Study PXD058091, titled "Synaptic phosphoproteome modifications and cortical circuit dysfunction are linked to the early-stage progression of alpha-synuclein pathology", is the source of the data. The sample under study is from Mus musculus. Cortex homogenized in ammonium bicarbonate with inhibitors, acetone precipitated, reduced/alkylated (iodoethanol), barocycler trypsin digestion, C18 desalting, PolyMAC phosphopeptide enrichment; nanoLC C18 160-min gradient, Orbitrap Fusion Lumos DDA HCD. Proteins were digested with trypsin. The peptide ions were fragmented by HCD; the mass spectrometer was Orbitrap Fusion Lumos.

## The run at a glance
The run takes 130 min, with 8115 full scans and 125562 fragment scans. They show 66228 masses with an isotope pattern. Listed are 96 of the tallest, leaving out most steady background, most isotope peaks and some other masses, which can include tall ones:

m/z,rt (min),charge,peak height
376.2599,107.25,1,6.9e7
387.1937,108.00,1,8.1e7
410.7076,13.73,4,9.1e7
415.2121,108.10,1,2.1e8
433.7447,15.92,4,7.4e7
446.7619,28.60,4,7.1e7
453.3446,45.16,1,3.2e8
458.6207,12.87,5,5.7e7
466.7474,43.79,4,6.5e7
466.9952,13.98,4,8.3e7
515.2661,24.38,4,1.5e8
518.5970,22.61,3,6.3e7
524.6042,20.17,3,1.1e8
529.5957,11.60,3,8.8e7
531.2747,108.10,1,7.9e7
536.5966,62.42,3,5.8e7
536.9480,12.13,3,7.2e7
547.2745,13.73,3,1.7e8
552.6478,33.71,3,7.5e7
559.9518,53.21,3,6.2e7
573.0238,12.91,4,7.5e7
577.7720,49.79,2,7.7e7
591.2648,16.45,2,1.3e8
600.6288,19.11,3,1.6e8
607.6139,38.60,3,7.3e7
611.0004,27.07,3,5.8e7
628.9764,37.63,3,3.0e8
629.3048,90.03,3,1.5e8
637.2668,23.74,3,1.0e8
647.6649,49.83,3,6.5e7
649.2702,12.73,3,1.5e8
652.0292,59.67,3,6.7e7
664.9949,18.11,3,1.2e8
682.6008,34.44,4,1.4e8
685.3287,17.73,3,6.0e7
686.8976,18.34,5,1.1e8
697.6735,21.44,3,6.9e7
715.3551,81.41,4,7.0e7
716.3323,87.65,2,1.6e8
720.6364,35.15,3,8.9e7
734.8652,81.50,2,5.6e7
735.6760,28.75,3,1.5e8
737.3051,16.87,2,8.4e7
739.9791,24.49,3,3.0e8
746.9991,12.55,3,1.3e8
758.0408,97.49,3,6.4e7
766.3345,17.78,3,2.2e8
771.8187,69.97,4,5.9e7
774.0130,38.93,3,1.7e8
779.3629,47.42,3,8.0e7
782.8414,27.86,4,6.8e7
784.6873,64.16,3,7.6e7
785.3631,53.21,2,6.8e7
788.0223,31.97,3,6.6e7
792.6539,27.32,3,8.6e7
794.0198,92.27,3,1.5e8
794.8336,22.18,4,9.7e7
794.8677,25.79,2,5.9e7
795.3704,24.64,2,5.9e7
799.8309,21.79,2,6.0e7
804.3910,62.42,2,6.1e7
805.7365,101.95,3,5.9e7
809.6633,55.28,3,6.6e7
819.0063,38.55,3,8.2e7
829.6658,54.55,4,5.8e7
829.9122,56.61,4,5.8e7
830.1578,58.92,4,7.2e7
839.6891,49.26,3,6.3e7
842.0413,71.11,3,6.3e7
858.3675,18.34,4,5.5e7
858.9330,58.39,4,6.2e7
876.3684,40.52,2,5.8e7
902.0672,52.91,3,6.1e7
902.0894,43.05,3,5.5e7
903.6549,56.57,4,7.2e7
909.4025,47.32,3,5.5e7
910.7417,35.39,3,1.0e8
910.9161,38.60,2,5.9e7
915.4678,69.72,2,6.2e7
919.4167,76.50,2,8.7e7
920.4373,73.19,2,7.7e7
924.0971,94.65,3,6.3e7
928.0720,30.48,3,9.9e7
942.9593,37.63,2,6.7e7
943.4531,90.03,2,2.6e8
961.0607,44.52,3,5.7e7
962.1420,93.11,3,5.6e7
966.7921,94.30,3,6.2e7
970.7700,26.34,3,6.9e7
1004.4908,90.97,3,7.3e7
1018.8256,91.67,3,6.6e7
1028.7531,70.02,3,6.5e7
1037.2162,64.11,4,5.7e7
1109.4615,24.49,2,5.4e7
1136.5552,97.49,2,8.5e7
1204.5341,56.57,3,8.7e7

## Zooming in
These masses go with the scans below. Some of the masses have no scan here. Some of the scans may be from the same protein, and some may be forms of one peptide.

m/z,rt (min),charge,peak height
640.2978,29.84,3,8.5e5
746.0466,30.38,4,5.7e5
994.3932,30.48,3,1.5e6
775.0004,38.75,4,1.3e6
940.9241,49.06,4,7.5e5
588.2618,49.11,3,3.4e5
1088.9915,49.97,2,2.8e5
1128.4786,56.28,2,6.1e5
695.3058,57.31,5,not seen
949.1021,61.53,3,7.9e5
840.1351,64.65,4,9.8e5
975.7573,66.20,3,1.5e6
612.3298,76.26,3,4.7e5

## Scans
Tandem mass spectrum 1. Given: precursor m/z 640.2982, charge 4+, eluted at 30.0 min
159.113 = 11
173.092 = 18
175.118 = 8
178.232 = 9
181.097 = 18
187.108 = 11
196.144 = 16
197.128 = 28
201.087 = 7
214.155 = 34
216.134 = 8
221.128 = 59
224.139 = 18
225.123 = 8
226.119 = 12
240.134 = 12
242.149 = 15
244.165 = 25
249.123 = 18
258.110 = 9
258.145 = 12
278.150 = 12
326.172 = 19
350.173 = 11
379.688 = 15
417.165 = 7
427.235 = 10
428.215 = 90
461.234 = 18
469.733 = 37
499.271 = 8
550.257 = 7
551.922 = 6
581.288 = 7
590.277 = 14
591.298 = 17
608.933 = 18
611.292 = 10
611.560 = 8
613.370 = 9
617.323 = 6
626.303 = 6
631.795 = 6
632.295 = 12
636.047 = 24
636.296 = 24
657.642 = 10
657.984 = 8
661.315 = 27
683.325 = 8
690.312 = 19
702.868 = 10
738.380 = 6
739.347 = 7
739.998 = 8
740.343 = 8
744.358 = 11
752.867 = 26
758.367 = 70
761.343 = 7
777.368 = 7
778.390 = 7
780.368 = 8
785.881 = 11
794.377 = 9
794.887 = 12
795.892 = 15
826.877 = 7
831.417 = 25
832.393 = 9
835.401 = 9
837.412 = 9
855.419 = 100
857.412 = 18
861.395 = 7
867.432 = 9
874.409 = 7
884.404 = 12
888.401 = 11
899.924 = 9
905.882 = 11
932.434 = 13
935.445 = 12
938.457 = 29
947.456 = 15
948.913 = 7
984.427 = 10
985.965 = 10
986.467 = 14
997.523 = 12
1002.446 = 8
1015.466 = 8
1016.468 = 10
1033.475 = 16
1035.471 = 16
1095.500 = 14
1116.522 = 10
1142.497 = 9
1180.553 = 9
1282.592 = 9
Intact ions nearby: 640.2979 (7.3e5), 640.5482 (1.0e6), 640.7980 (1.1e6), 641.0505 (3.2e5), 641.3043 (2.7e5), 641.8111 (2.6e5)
Putative peptide: QLTFTAEDSGKESKT(+79.97)PPAEGQEK (confidence 50%); else QLTFTAEDS(+79.97)GKESKTPPAEGQEK (confidence 25%); else QLTFTAEDSGKES(+79.97)KTPPAEGQEK (confidence 25%)
The site of the modification is ambiguous.
Protein: Translin-associated protein X (Tsnax, Q9QZE7)
What each peak is (top candidate): 855.419 y8, 428.215 y8 2+, 758.367 y7, 221.128 internal TF-CO, 469.733 y9-H3PO4 2+, 214.155 a2, 938.457 y9-H3PO4, 661.315 y6, 752.867 b14-H2O 2+, 636.296 prec-NH3 4+ M+1, 636.047 prec-NH3 4+, 326.172 b3-NH3, 690.312 y19 3+, 461.234 y4, 249.123 internal TF, 224.139 b2-H2O, 173.092 internal TA, 242.149 b2, 379.688 y7 2+, 986.467 y19-H3PO4 2+ M+1, 590.277 y5, 258.145 y2-H2O, 935.445 y18-H3PO4 2+, 884.404 y16 2+, 888.401 b8-H2O, 350.173 internal TFT, 985.965 y19-H3PO4 2+, 984.427 y18 2+, 899.924 y17-H3PO4 2+, 258.110 internal QE, 835.401 y16-H3PO4 2+, 837.412 y8-H2O, 225.123 b2-NH3, 216.134 internal SK, 948.913 y17 2+, 826.877 y15 2+, 201.087 internal AE

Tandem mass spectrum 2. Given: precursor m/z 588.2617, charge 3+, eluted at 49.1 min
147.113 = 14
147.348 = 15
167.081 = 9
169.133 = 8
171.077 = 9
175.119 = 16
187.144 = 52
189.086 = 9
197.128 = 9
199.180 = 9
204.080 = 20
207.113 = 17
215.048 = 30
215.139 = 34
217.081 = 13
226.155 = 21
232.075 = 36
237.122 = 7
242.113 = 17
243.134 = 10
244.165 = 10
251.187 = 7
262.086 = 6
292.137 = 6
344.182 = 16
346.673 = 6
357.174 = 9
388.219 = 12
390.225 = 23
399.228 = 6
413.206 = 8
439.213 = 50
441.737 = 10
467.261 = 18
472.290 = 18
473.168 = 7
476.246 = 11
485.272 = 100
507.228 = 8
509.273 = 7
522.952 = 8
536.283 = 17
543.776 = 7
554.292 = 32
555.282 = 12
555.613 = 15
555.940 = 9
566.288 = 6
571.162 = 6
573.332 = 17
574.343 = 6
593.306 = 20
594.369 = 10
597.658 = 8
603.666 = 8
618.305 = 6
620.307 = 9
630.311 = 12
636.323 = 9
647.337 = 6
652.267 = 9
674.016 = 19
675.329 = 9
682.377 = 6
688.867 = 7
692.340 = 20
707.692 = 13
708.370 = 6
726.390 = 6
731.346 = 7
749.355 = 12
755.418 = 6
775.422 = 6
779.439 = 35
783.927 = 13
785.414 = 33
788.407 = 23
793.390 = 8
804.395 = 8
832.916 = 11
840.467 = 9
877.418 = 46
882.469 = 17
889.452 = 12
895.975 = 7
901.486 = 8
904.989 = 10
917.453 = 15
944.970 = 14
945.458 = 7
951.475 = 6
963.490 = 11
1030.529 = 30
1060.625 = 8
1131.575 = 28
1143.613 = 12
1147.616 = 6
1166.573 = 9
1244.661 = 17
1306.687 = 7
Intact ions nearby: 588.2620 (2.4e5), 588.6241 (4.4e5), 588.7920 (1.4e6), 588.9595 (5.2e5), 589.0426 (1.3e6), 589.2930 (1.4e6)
Putative peptide: FSTYSQS(+79.97)PPDTPSLR (confidence 80%)
Protein: Rho family-interacting cell polarization regulator 1 (Ripor1, Q68FE6), if the peptide is right
What each peak is: 785.414 y7, 472.290 y4, 573.332 y5, 882.469 y8, 207.113 a2, 175.119 y1, 476.246 y9-H3PO4 2+, 441.737 y8 2+, 1166.573 y11-H3PO4

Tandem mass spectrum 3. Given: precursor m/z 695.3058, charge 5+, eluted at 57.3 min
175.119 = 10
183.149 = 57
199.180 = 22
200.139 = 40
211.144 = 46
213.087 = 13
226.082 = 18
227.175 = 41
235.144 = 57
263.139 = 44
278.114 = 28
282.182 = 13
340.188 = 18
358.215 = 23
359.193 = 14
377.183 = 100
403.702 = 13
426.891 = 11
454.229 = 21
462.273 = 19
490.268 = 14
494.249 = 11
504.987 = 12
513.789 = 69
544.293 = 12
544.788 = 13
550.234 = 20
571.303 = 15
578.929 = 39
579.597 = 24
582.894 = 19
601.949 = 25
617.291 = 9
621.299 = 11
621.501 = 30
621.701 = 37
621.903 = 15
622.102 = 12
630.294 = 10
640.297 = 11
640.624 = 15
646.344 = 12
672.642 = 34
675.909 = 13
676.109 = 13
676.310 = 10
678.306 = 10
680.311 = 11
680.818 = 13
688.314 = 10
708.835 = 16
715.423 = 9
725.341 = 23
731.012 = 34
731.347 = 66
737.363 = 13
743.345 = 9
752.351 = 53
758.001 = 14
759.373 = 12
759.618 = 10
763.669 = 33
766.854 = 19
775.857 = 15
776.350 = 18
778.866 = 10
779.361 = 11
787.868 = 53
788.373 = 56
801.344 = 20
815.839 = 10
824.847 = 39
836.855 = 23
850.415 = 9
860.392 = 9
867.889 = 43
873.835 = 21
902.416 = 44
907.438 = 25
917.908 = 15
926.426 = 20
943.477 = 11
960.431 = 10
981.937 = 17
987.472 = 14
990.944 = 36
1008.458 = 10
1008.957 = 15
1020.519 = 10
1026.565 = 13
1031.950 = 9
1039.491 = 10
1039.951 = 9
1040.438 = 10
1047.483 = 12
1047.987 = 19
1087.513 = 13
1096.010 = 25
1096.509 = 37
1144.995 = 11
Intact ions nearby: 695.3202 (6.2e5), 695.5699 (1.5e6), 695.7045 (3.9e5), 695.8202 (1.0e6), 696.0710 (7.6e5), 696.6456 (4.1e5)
Putative peptide: SSS(+79.97)PTSHWKPLAPDPS(+79.97)DDEHDPVDSISRPR (confidence 30%); else SS(+79.97)SPTSHWKPLAPDPS(+79.97)DDEHDPVDSISRPR (confidence 10%); else SSSPTS(+79.97)HWKPLAPDPS(+79.97)DDEHDPVDSISRPR (confidence 5%); else S(+79.97)SSPTSHWKPLAPDPS(+79.97)DDEHDPVDSISRPR (confidence 5%)
The site of the modification is ambiguous.
Protein: Isoform 6 of Unconventional myosin-XVIIIa (Myo18a, Q9JMH9-6) (or a close relative), if the peptide is right
What each peak is (top candidate): 513.789 y9 2+, 902.416 y16-H3PO4 2+, 358.215 y6 2+, 1008.957 y18-H3PO4 2+ M+1, 571.303 y10 2+, 1026.565 y9, 737.363 b14-H3PO4 2+, 680.818 b12 2+ M+1, 426.891 y11 3+, 680.311 b12 2+, 1008.458 y18-H3PO4 2+, 175.119 y1, 715.423 y6

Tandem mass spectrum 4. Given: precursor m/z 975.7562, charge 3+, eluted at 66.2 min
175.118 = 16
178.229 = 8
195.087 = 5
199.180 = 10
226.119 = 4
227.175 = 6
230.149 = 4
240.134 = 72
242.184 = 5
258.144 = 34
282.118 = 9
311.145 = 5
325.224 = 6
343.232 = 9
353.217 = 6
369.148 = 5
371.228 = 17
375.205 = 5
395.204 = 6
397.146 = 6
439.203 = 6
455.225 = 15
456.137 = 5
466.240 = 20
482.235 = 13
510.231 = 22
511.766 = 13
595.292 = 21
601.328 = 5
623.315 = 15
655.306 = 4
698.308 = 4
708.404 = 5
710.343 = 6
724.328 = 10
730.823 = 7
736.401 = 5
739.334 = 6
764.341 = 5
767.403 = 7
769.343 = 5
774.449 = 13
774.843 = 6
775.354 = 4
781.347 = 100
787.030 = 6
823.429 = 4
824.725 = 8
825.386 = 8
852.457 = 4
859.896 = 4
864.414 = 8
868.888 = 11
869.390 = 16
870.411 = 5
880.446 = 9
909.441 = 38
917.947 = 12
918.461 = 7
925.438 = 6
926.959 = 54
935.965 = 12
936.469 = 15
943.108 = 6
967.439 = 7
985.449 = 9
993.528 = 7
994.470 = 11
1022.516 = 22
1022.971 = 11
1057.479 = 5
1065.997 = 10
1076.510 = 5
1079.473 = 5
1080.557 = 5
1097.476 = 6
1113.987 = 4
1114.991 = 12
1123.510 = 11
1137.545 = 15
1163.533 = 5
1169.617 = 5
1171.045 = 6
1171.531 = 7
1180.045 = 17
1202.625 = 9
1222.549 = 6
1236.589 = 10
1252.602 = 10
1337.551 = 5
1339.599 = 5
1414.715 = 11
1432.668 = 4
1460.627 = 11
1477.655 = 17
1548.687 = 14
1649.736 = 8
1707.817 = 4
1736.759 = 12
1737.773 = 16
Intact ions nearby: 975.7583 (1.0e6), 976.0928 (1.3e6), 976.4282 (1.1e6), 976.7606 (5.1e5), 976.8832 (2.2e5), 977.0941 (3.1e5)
Putative peptide: GSIILDSGHLSTAS(+79.97)S(+79.97)SDDLKGEEGSFR (confidence 30%); else GSIILDSGHLST(+79.97)ASS(+79.97)SDDLKGEEGSFR (confidence 20%); else GSIILDSGHLST(+79.97)AS(+79.97)SSDDLKGEEGSFR (confidence 15%); else GSIILDSGHLS(+79.97)TASS(+79.97)SDDLKGEEGSFR (confidence 5%)
The site of the modification is ambiguous.
Protein: Isoform 6 of Unconventional myosin-XVIIIa (Myo18a, Q9JMH9-6) (or a close relative), if the peptide is right
What each peak is (top candidate): 781.347 y7, 240.134 b3-H2O, 909.441 y8, 258.144 b3, 1022.516 y9, 595.292 y5, 466.240 y4, 371.228 b4, 175.118 y1, 1137.545 y10, 455.225 y8 2+, 511.766 y9 2+, 1114.991 y21-H3PO4 2+, 1252.602 y11, 724.328 y6, 199.180 internal II-CO, 282.118 internal SGH, 880.446 b9, 343.232 a4, 993.528 b10, 227.175 internal II, 395.204 internal SGHL, 397.146 internal DSGH, 710.343 b14 2+, 353.217 b4-H2O, 943.108 prec-H3PO4 3+, 1339.599 y12, 1080.557 b11, 242.184 internal LK, 195.087 internal GH, 852.457 a9, 230.149 a3

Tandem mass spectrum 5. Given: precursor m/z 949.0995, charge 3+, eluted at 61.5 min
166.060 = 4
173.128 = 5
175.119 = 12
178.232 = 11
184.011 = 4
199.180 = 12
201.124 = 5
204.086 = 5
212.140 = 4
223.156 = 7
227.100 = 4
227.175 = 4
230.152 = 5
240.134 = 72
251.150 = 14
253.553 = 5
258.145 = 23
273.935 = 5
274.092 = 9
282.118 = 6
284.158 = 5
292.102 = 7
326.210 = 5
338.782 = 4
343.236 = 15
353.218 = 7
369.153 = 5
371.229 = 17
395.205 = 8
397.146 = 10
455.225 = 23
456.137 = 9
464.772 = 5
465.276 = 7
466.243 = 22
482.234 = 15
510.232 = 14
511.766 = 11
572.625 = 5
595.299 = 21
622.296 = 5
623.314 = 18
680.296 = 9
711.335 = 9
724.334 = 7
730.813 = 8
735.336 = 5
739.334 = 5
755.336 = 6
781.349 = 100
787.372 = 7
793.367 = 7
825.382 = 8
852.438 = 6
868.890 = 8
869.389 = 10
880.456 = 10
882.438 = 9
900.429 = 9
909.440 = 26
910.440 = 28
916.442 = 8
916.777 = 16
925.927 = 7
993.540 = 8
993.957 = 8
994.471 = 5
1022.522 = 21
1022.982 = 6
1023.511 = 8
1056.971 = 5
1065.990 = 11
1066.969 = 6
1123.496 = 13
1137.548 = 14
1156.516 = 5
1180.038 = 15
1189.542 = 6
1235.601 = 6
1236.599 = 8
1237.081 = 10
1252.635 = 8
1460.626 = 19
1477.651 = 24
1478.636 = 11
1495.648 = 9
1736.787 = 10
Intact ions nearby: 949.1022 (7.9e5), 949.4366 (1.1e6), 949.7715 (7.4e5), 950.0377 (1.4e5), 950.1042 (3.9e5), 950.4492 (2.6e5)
Putative peptide: GSIILDSGHLSTASS(+79.97)SDDLKGEEGSFR (confidence 25%); else GSIILDSGHLSTASSS(+79.97)DDLKGEEGSFR (confidence 25%); else GSIILDSGHLSTAS(+79.97)SSDDLKGEEGSFR (confidence 20%); else GSIILDSGHLS(+79.97)TASSSDDLKGEEGSFR (confidence 5%)
The site of the modification is ambiguous.
Protein: Isoform 6 of Unconventional myosin-XVIIIa (Myo18a, Q9JMH9-6) (or a close relative)
What each peak is (top candidate): 781.349 y7, 240.134 b3-H2O, 910.440 y8 M+1, 909.440 y8, 455.225 y8 2+, 258.145 b3, 466.243 y4, 1022.522 y9, 371.229 b4, 916.777 prec-H3PO4 3+ M+1, 343.236 a4, 1137.548 y10, 251.150 internal HL, 199.180 internal II-CO, 175.119 y1, 511.766 y9 2+, 397.146 internal DSGH, 880.456 b9, 1495.648 y14-H3PO4, 993.540 b10, 916.442 prec-H3PO4 3+, 1252.635 b13, 395.205 internal SGHL, 724.334 y6, 353.218 b4-H2O, 223.156 internal HL-CO, 282.118 internal SGH, 230.152 a3, 201.124 internal SI, 173.128 internal SI-CO, 227.175 internal II

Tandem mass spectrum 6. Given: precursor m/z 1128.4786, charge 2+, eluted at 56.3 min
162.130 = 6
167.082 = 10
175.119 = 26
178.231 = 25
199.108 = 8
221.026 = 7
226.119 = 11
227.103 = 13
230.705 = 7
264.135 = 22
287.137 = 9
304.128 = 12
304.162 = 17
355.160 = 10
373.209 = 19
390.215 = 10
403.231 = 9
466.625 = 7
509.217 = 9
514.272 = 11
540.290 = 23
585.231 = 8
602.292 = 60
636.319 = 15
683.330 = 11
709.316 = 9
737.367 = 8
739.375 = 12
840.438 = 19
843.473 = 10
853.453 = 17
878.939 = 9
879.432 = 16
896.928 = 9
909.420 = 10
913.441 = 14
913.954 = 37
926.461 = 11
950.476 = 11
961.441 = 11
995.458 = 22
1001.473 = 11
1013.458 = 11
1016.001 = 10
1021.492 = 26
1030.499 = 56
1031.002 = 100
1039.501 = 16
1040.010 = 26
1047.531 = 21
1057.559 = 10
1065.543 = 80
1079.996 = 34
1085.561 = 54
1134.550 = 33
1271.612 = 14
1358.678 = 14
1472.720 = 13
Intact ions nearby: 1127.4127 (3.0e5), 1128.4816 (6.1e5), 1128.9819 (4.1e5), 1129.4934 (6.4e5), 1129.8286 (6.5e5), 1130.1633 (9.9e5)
Putative peptide: SFS(+79.97)LGDLSHS(+79.97)PQTAQHVER (confidence 65%); else S(+79.97)FSLGDLSHS(+79.97)PQTAQHVER (confidence 35%)
The site of the modification is ambiguous.
Protein: Coiled-coil domain-containing protein 177 (Ccdc177, Q3UHB8)
What each peak is (top candidate): 1065.543 y9, 175.119 y1, 540.290 y4, 1047.531 y9-H2O, 840.438 y7, 304.162 y2, 636.319 y11-H3PO4 2+, 1271.612 y11-H3PO4, 304.128 b3-H3PO4, 739.375 y6, 950.476 y8-H2O, 878.939 y16-H3PO4 2+, 287.137 y2-NH3, 403.231 y3

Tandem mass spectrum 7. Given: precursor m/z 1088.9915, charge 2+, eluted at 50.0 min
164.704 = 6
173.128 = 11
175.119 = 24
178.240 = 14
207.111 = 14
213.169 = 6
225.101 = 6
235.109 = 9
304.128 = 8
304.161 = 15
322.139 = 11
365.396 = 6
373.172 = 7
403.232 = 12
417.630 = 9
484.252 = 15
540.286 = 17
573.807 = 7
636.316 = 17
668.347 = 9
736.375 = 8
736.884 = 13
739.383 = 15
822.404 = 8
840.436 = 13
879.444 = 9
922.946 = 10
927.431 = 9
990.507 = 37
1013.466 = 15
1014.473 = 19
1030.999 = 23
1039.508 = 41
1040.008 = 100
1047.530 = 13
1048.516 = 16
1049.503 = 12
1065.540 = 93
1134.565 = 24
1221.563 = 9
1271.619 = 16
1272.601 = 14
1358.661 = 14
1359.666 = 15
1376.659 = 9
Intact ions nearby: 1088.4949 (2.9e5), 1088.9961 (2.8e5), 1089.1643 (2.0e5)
Putative peptide: SFSLGDLSHS(+79.97)PQTAQHVER at M+1 (confidence 99%)
Protein: Coiled-coil domain-containing protein 177 (Ccdc177, Q3UHB8)
What each peak is: 1040.008 prec-H3PO4 2+ M+1, 1065.540 y9, 1039.508 prec-H3PO4 2+, 175.119 y1, 1134.565 y10-H3PO4, 1014.473 b10-H3PO4 M+1, 636.316 y11-H3PO4 2+, 540.286 y4, 1271.619 y11-H3PO4, 1048.516 y9-NH3, 1013.466 b10-H3PO4, 304.161 y2, 1359.666 y12-H3PO4 M+1, 739.383 y6, 1358.661 y12-H3PO4, 207.111 a2, 840.436 y7, 1047.530 y9-H2O, 403.232 y3, 322.139 b3, 668.347 y5, 235.109 b2, 736.375 y13-H3PO4 2+, 822.404 y15-H3PO4 2+, 304.128 b3-H2O, 373.172 internal SLGD

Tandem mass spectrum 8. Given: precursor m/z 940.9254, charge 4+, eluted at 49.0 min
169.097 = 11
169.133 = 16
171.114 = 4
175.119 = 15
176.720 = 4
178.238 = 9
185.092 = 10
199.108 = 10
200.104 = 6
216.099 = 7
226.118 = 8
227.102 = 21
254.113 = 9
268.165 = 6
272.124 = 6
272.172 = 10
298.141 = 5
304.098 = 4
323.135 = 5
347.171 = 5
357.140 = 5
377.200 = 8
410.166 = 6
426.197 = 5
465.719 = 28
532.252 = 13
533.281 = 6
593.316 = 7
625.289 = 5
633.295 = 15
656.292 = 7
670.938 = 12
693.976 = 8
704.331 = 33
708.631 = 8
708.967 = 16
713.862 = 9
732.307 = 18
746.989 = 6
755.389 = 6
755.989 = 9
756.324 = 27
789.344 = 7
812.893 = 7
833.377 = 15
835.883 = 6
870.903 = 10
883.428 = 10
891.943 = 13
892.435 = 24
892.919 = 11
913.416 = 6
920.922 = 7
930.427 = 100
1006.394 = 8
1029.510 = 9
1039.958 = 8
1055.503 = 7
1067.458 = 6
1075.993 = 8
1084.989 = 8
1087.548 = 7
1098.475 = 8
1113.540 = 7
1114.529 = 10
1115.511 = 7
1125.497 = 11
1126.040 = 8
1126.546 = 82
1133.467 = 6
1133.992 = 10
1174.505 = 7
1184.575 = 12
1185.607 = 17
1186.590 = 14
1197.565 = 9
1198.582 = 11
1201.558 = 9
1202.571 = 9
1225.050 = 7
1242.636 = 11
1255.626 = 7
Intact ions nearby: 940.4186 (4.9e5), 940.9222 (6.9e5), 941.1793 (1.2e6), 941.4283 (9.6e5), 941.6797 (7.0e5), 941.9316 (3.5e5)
Putative peptide: SPSSS(+79.97)PSSSAPEPQHSEHNLAAVAQAPVPEATGGAGDR (confidence 30%); else SPSSSPS(+79.97)SSAPEPQHSEHNLAAVAQAPVPEATGGAGDR (confidence 15%); else SPSSSPSSS(+79.97)APEPQHSEHNLAAVAQAPVPEATGGAGDR (confidence 10%); else SPSSSPSS(+79.97)SAPEPQHSEHNLAAVAQAPVPEATGGAGDR (confidence 10%)
The site of the modification is ambiguous.
Protein: Rho family-interacting cell polarization regulator 1 (Ripor1, Q68FE6), if the peptide is right
What each peak is (top candidate): 930.427 y10, 1126.546 y12, 704.331 y8, 465.719 y10 2+, 227.102 internal PE, 732.307 b21 3+, 708.967 b20 3+ M+1, 175.119 y1, 633.295 y7, 833.377 y9, 532.252 y6, 670.938 b19 3+, 169.097 internal AP, 185.092 b2, 199.108 internal PE-CO, 1029.510 y11, 1197.565 y13, 254.113 b3-H2O, 755.989 b22 3+, 708.631 b20 3+, 226.118 internal PQ, 216.099 internal TGG, 1174.505 b23-NH3 2+, 1133.467 b22 2+, 268.165 internal APV, 200.104 internal AQ, 272.124 b3, 913.416 y10-NH3, 347.171 y3, 298.141 internal APE, 171.114 internal AV

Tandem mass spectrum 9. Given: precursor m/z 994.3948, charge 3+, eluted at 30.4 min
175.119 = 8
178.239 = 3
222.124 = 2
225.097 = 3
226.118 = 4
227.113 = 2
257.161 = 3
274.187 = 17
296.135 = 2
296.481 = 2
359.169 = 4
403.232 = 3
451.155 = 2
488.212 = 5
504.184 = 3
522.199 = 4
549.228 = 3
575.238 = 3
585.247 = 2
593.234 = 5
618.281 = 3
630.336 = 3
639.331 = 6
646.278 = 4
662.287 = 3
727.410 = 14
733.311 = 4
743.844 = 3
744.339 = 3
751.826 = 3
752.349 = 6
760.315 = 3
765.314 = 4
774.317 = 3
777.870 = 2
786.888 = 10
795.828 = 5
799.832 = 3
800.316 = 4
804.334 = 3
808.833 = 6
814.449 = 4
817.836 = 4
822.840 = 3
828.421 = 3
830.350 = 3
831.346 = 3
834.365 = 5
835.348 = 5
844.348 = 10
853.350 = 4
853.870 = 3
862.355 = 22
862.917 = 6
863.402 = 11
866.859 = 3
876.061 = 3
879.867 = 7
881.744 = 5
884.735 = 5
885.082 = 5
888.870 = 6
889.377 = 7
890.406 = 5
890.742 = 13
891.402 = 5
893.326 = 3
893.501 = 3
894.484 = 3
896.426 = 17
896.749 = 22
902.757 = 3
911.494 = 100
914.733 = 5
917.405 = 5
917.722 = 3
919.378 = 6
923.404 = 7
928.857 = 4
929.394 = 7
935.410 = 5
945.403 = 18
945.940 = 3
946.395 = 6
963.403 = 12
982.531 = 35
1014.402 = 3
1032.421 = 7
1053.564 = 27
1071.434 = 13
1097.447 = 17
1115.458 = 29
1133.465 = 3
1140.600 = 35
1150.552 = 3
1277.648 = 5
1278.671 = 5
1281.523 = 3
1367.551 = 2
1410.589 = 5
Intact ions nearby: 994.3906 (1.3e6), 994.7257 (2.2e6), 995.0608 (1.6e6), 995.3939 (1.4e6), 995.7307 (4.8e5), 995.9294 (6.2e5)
Putative peptide: SRDESASETS(+79.97)T(+79.97)PS(+79.97)EHSAAPSPQVEVR (confidence 90%); else SRDESASET(+79.97)ST(+79.97)PS(+79.97)EHSAAPSPQVEVR (confidence 5%)
The site of the modification is ambiguous.
Protein: Isoform 6 of Unconventional myosin-XVIIIa (Myo18a, Q9JMH9-6) (or a close relative)
What each peak is (top candidate): 911.494 y8, 982.531 y9, 1140.600 y11, 1053.564 y10, 862.355 b8, 945.403 b9-H2O, 274.187 y2, 727.410 y6, 963.403 b9, 844.348 b8-H2O, 786.888 y15-H3PO4 2+, 175.119 y1, 1032.421 b10-H3PO4, 639.331 y12 2+, 1277.648 y12, 488.212 b4, 935.410 a9, 646.278 b6, 226.118 internal PQ, 359.169 b3, 814.449 y7, 733.311 b7, 403.232 y3, 630.336 y12-H2O 2+, 618.281 a6, 575.238 b5, 225.097 internal HS, 257.161 y2-NH3, 227.113 b2-NH3, 296.135 internal HSA

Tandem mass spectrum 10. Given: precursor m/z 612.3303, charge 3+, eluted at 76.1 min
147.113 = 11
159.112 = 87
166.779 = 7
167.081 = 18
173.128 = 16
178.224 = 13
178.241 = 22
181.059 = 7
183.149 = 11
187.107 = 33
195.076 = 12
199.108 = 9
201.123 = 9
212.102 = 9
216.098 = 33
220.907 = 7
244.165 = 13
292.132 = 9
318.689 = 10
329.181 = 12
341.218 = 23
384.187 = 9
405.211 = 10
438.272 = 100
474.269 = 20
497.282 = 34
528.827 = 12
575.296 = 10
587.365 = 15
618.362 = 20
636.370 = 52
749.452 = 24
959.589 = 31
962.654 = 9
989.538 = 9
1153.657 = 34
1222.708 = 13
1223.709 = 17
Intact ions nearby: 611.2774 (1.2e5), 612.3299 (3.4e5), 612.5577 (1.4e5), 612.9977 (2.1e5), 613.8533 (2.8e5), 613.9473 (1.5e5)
Putative peptide: SVSQLPS(+79.97)PPLLPTPPPK (confidence 90%); else SVS(+79.97)QLPSPPLLPTPPPK (confidence 10%)
The site of the modification is ambiguous.
Protein: Phosphatase and actin regulator 3 (Phactr3, Q8BYK5)
What each peak is (top candidate): 438.272 y4, 159.112 a2, 636.370 y6, 187.107 b2, 216.098 internal SQ, 959.589 y9, 749.452 y7, 341.218 y3, 618.362 y6-H2O, 1223.709 y12-H3PO4 M+1, 244.165 y2, 1222.708 y12-H3PO4, 329.181 internal SQL, 528.827 y10 2+, 147.113 y1, 318.689 y6 2+, 199.108 internal PT, 384.187 b4-H2O

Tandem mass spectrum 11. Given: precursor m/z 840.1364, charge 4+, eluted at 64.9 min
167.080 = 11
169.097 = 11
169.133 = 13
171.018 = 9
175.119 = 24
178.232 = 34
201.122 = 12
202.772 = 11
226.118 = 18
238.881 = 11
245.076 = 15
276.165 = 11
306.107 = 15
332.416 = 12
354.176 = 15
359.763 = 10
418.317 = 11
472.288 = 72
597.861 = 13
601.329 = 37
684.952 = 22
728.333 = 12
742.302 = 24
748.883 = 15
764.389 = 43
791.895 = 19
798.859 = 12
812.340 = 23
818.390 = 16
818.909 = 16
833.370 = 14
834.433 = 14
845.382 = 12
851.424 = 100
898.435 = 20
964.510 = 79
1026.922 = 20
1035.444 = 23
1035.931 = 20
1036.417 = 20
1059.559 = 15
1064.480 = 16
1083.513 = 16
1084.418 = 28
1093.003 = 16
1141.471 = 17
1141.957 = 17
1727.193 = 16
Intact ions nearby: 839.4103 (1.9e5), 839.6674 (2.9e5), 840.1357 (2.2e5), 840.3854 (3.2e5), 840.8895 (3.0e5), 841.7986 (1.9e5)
Putative peptide: NKEQS(+79.97)EQETSDPERGQEDLILSYEPVTR (confidence 45%); else NKEQSEQETS(+79.97)DPERGQEDLILSYEPVTR (confidence 30%); else NKEQSEQET(+79.97)SDPERGQEDLILSYEPVTR (confidence 15%)
The site of the modification is ambiguous.
Protein: Discs large MAGUK scaffold protein 2 (Dlg2, E9Q2L2)
What each peak is (top candidate): 851.424 y7, 964.510 y8, 472.288 y4, 764.389 y6, 601.329 y5, 1084.418 b18 2+, 175.119 y1, 1035.444 b18-H3PO4 2+, 684.952 b17 3+, 1026.922 b17 2+, 226.118 b2-NH3, 245.076 internal ED, 354.176 b3-H2O, 201.122 internal LS, 276.165 y2

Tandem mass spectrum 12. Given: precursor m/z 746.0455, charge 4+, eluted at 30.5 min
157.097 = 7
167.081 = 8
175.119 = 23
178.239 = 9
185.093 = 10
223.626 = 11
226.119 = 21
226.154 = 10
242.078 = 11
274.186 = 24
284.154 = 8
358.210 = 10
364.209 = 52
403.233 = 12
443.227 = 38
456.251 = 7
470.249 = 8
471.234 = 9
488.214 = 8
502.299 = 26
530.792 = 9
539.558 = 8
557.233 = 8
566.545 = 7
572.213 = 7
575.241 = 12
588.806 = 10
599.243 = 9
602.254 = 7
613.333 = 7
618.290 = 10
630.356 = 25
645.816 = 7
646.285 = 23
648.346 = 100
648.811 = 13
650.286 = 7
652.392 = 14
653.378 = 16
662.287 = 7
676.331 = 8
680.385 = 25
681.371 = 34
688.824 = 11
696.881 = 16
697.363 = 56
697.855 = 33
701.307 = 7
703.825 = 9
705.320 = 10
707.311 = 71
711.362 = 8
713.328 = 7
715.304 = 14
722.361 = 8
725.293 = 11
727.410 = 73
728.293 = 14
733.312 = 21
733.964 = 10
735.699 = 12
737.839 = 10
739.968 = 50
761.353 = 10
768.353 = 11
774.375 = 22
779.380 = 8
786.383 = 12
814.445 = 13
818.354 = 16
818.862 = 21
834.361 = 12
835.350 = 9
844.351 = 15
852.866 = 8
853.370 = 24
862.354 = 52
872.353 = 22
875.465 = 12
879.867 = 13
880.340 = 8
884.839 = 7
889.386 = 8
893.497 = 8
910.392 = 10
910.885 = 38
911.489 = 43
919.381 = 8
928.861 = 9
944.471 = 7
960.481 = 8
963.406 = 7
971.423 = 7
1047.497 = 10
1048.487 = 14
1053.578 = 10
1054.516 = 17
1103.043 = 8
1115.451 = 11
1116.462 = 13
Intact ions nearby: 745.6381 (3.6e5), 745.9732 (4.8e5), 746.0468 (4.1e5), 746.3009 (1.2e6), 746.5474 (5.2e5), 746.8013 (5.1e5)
Putative peptide: SRDESASETS(+79.97)T(+79.97)PSEHS(+79.97)AAPSPQVEVR (confidence 30%); else SRDESASETST(+79.97)PS(+79.97)EHS(+79.97)AAPSPQVEVR (confidence 25%); else SRDESASETS(+79.97)T(+79.97)PS(+79.97)EHSAAPSPQVEVR (confidence 20%); else SRDESASETS(+79.97)TPS(+79.97)EHS(+79.97)AAPSPQVEVR (confidence 10%)
The site of the modification is ambiguous.
Protein: Isoform 6 of Unconventional myosin-XVIIIa (Myo18a, Q9JMH9-6) (or a close relative)
What each peak is (top candidate): 727.410 y6, 862.354 b8, 364.209 y6 2+, 911.489 y8, 502.299 y4, 630.356 y5, 274.186 y2, 175.119 y1, 646.285 b6, 733.312 b7, 844.351 b8-H2O, 715.304 b7-H2O, 814.445 y7, 403.233 y3, 834.361 a8, 575.241 b5, 705.320 a7, 1053.578 y10, 557.233 b5-H2O, 893.497 y8-H2O, 488.214 b4, 963.406 b9, 613.333 y5-NH3, 456.251 y8 2+

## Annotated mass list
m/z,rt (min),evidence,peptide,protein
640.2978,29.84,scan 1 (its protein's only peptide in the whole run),QLTFTAEDSGKESKT(+79.97)PPAEGQEK (site uncertain),Tsnax (rests on one peptide)
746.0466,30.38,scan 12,SRDESASETS(+79.97)T(+79.97)PSEHS(+79.97)AAPSPQVEVR (site uncertain),Myo18a (or a close relative)
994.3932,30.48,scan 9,SRDESASETS(+79.97)T(+79.97)PS(+79.97)EHSAAPSPQVEVR (site uncertain),Myo18a (or a close relative)
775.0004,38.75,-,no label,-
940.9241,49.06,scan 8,SPSSS(+79.97)PSSSAPEPQHSEHNLAAVAQAPVPEATGGAGDR (only a guess),"Ripor1, if the peptide is right"
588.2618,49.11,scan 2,FSTYSQS(+79.97)PPDTPSLR (uncertain),"Ripor1, if the peptide is right"
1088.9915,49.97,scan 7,SFSLGDLSHS(+79.97)PQTAQHVER at M+1,Ccdc177
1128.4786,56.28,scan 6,SFS(+79.97)LGDLSHS(+79.97)PQTAQHVER (site uncertain),Ccdc177
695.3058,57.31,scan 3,SSS(+79.97)PTSHWKPLAPDPS(+79.97)DDEHDPVDSISRPR (only a guess),"Myo18a (or a close relative), if the peptide is right"
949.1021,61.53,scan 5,GSIILDSGHLSTASS(+79.97)SDDLKGEEGSFR (site uncertain),Myo18a (or a close relative)
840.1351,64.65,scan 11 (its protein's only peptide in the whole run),NKEQS(+79.97)EQETSDPERGQEDLILSYEPVTR (site uncertain),Dlg2 (rests on one peptide)
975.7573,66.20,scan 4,GSIILDSGHLSTAS(+79.97)S(+79.97)SDDLKGEEGSFR (only a guess),"Myo18a (or a close relative), if the peptide is right"
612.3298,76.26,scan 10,SVSQLPS(+79.97)PPLLPTPPPK (site uncertain),Phactr3

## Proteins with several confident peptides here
- Scans 5, 9 and 12: 2 peptides of Isoform 6 of Unconventional myosin-XVIIIa (Myo18a, Q9JMH9-6). These scans cover residues 88-114 and 145-170 of its 2062 residues. Each could also come from a close relative. Scans 3 and 4 may belong here too.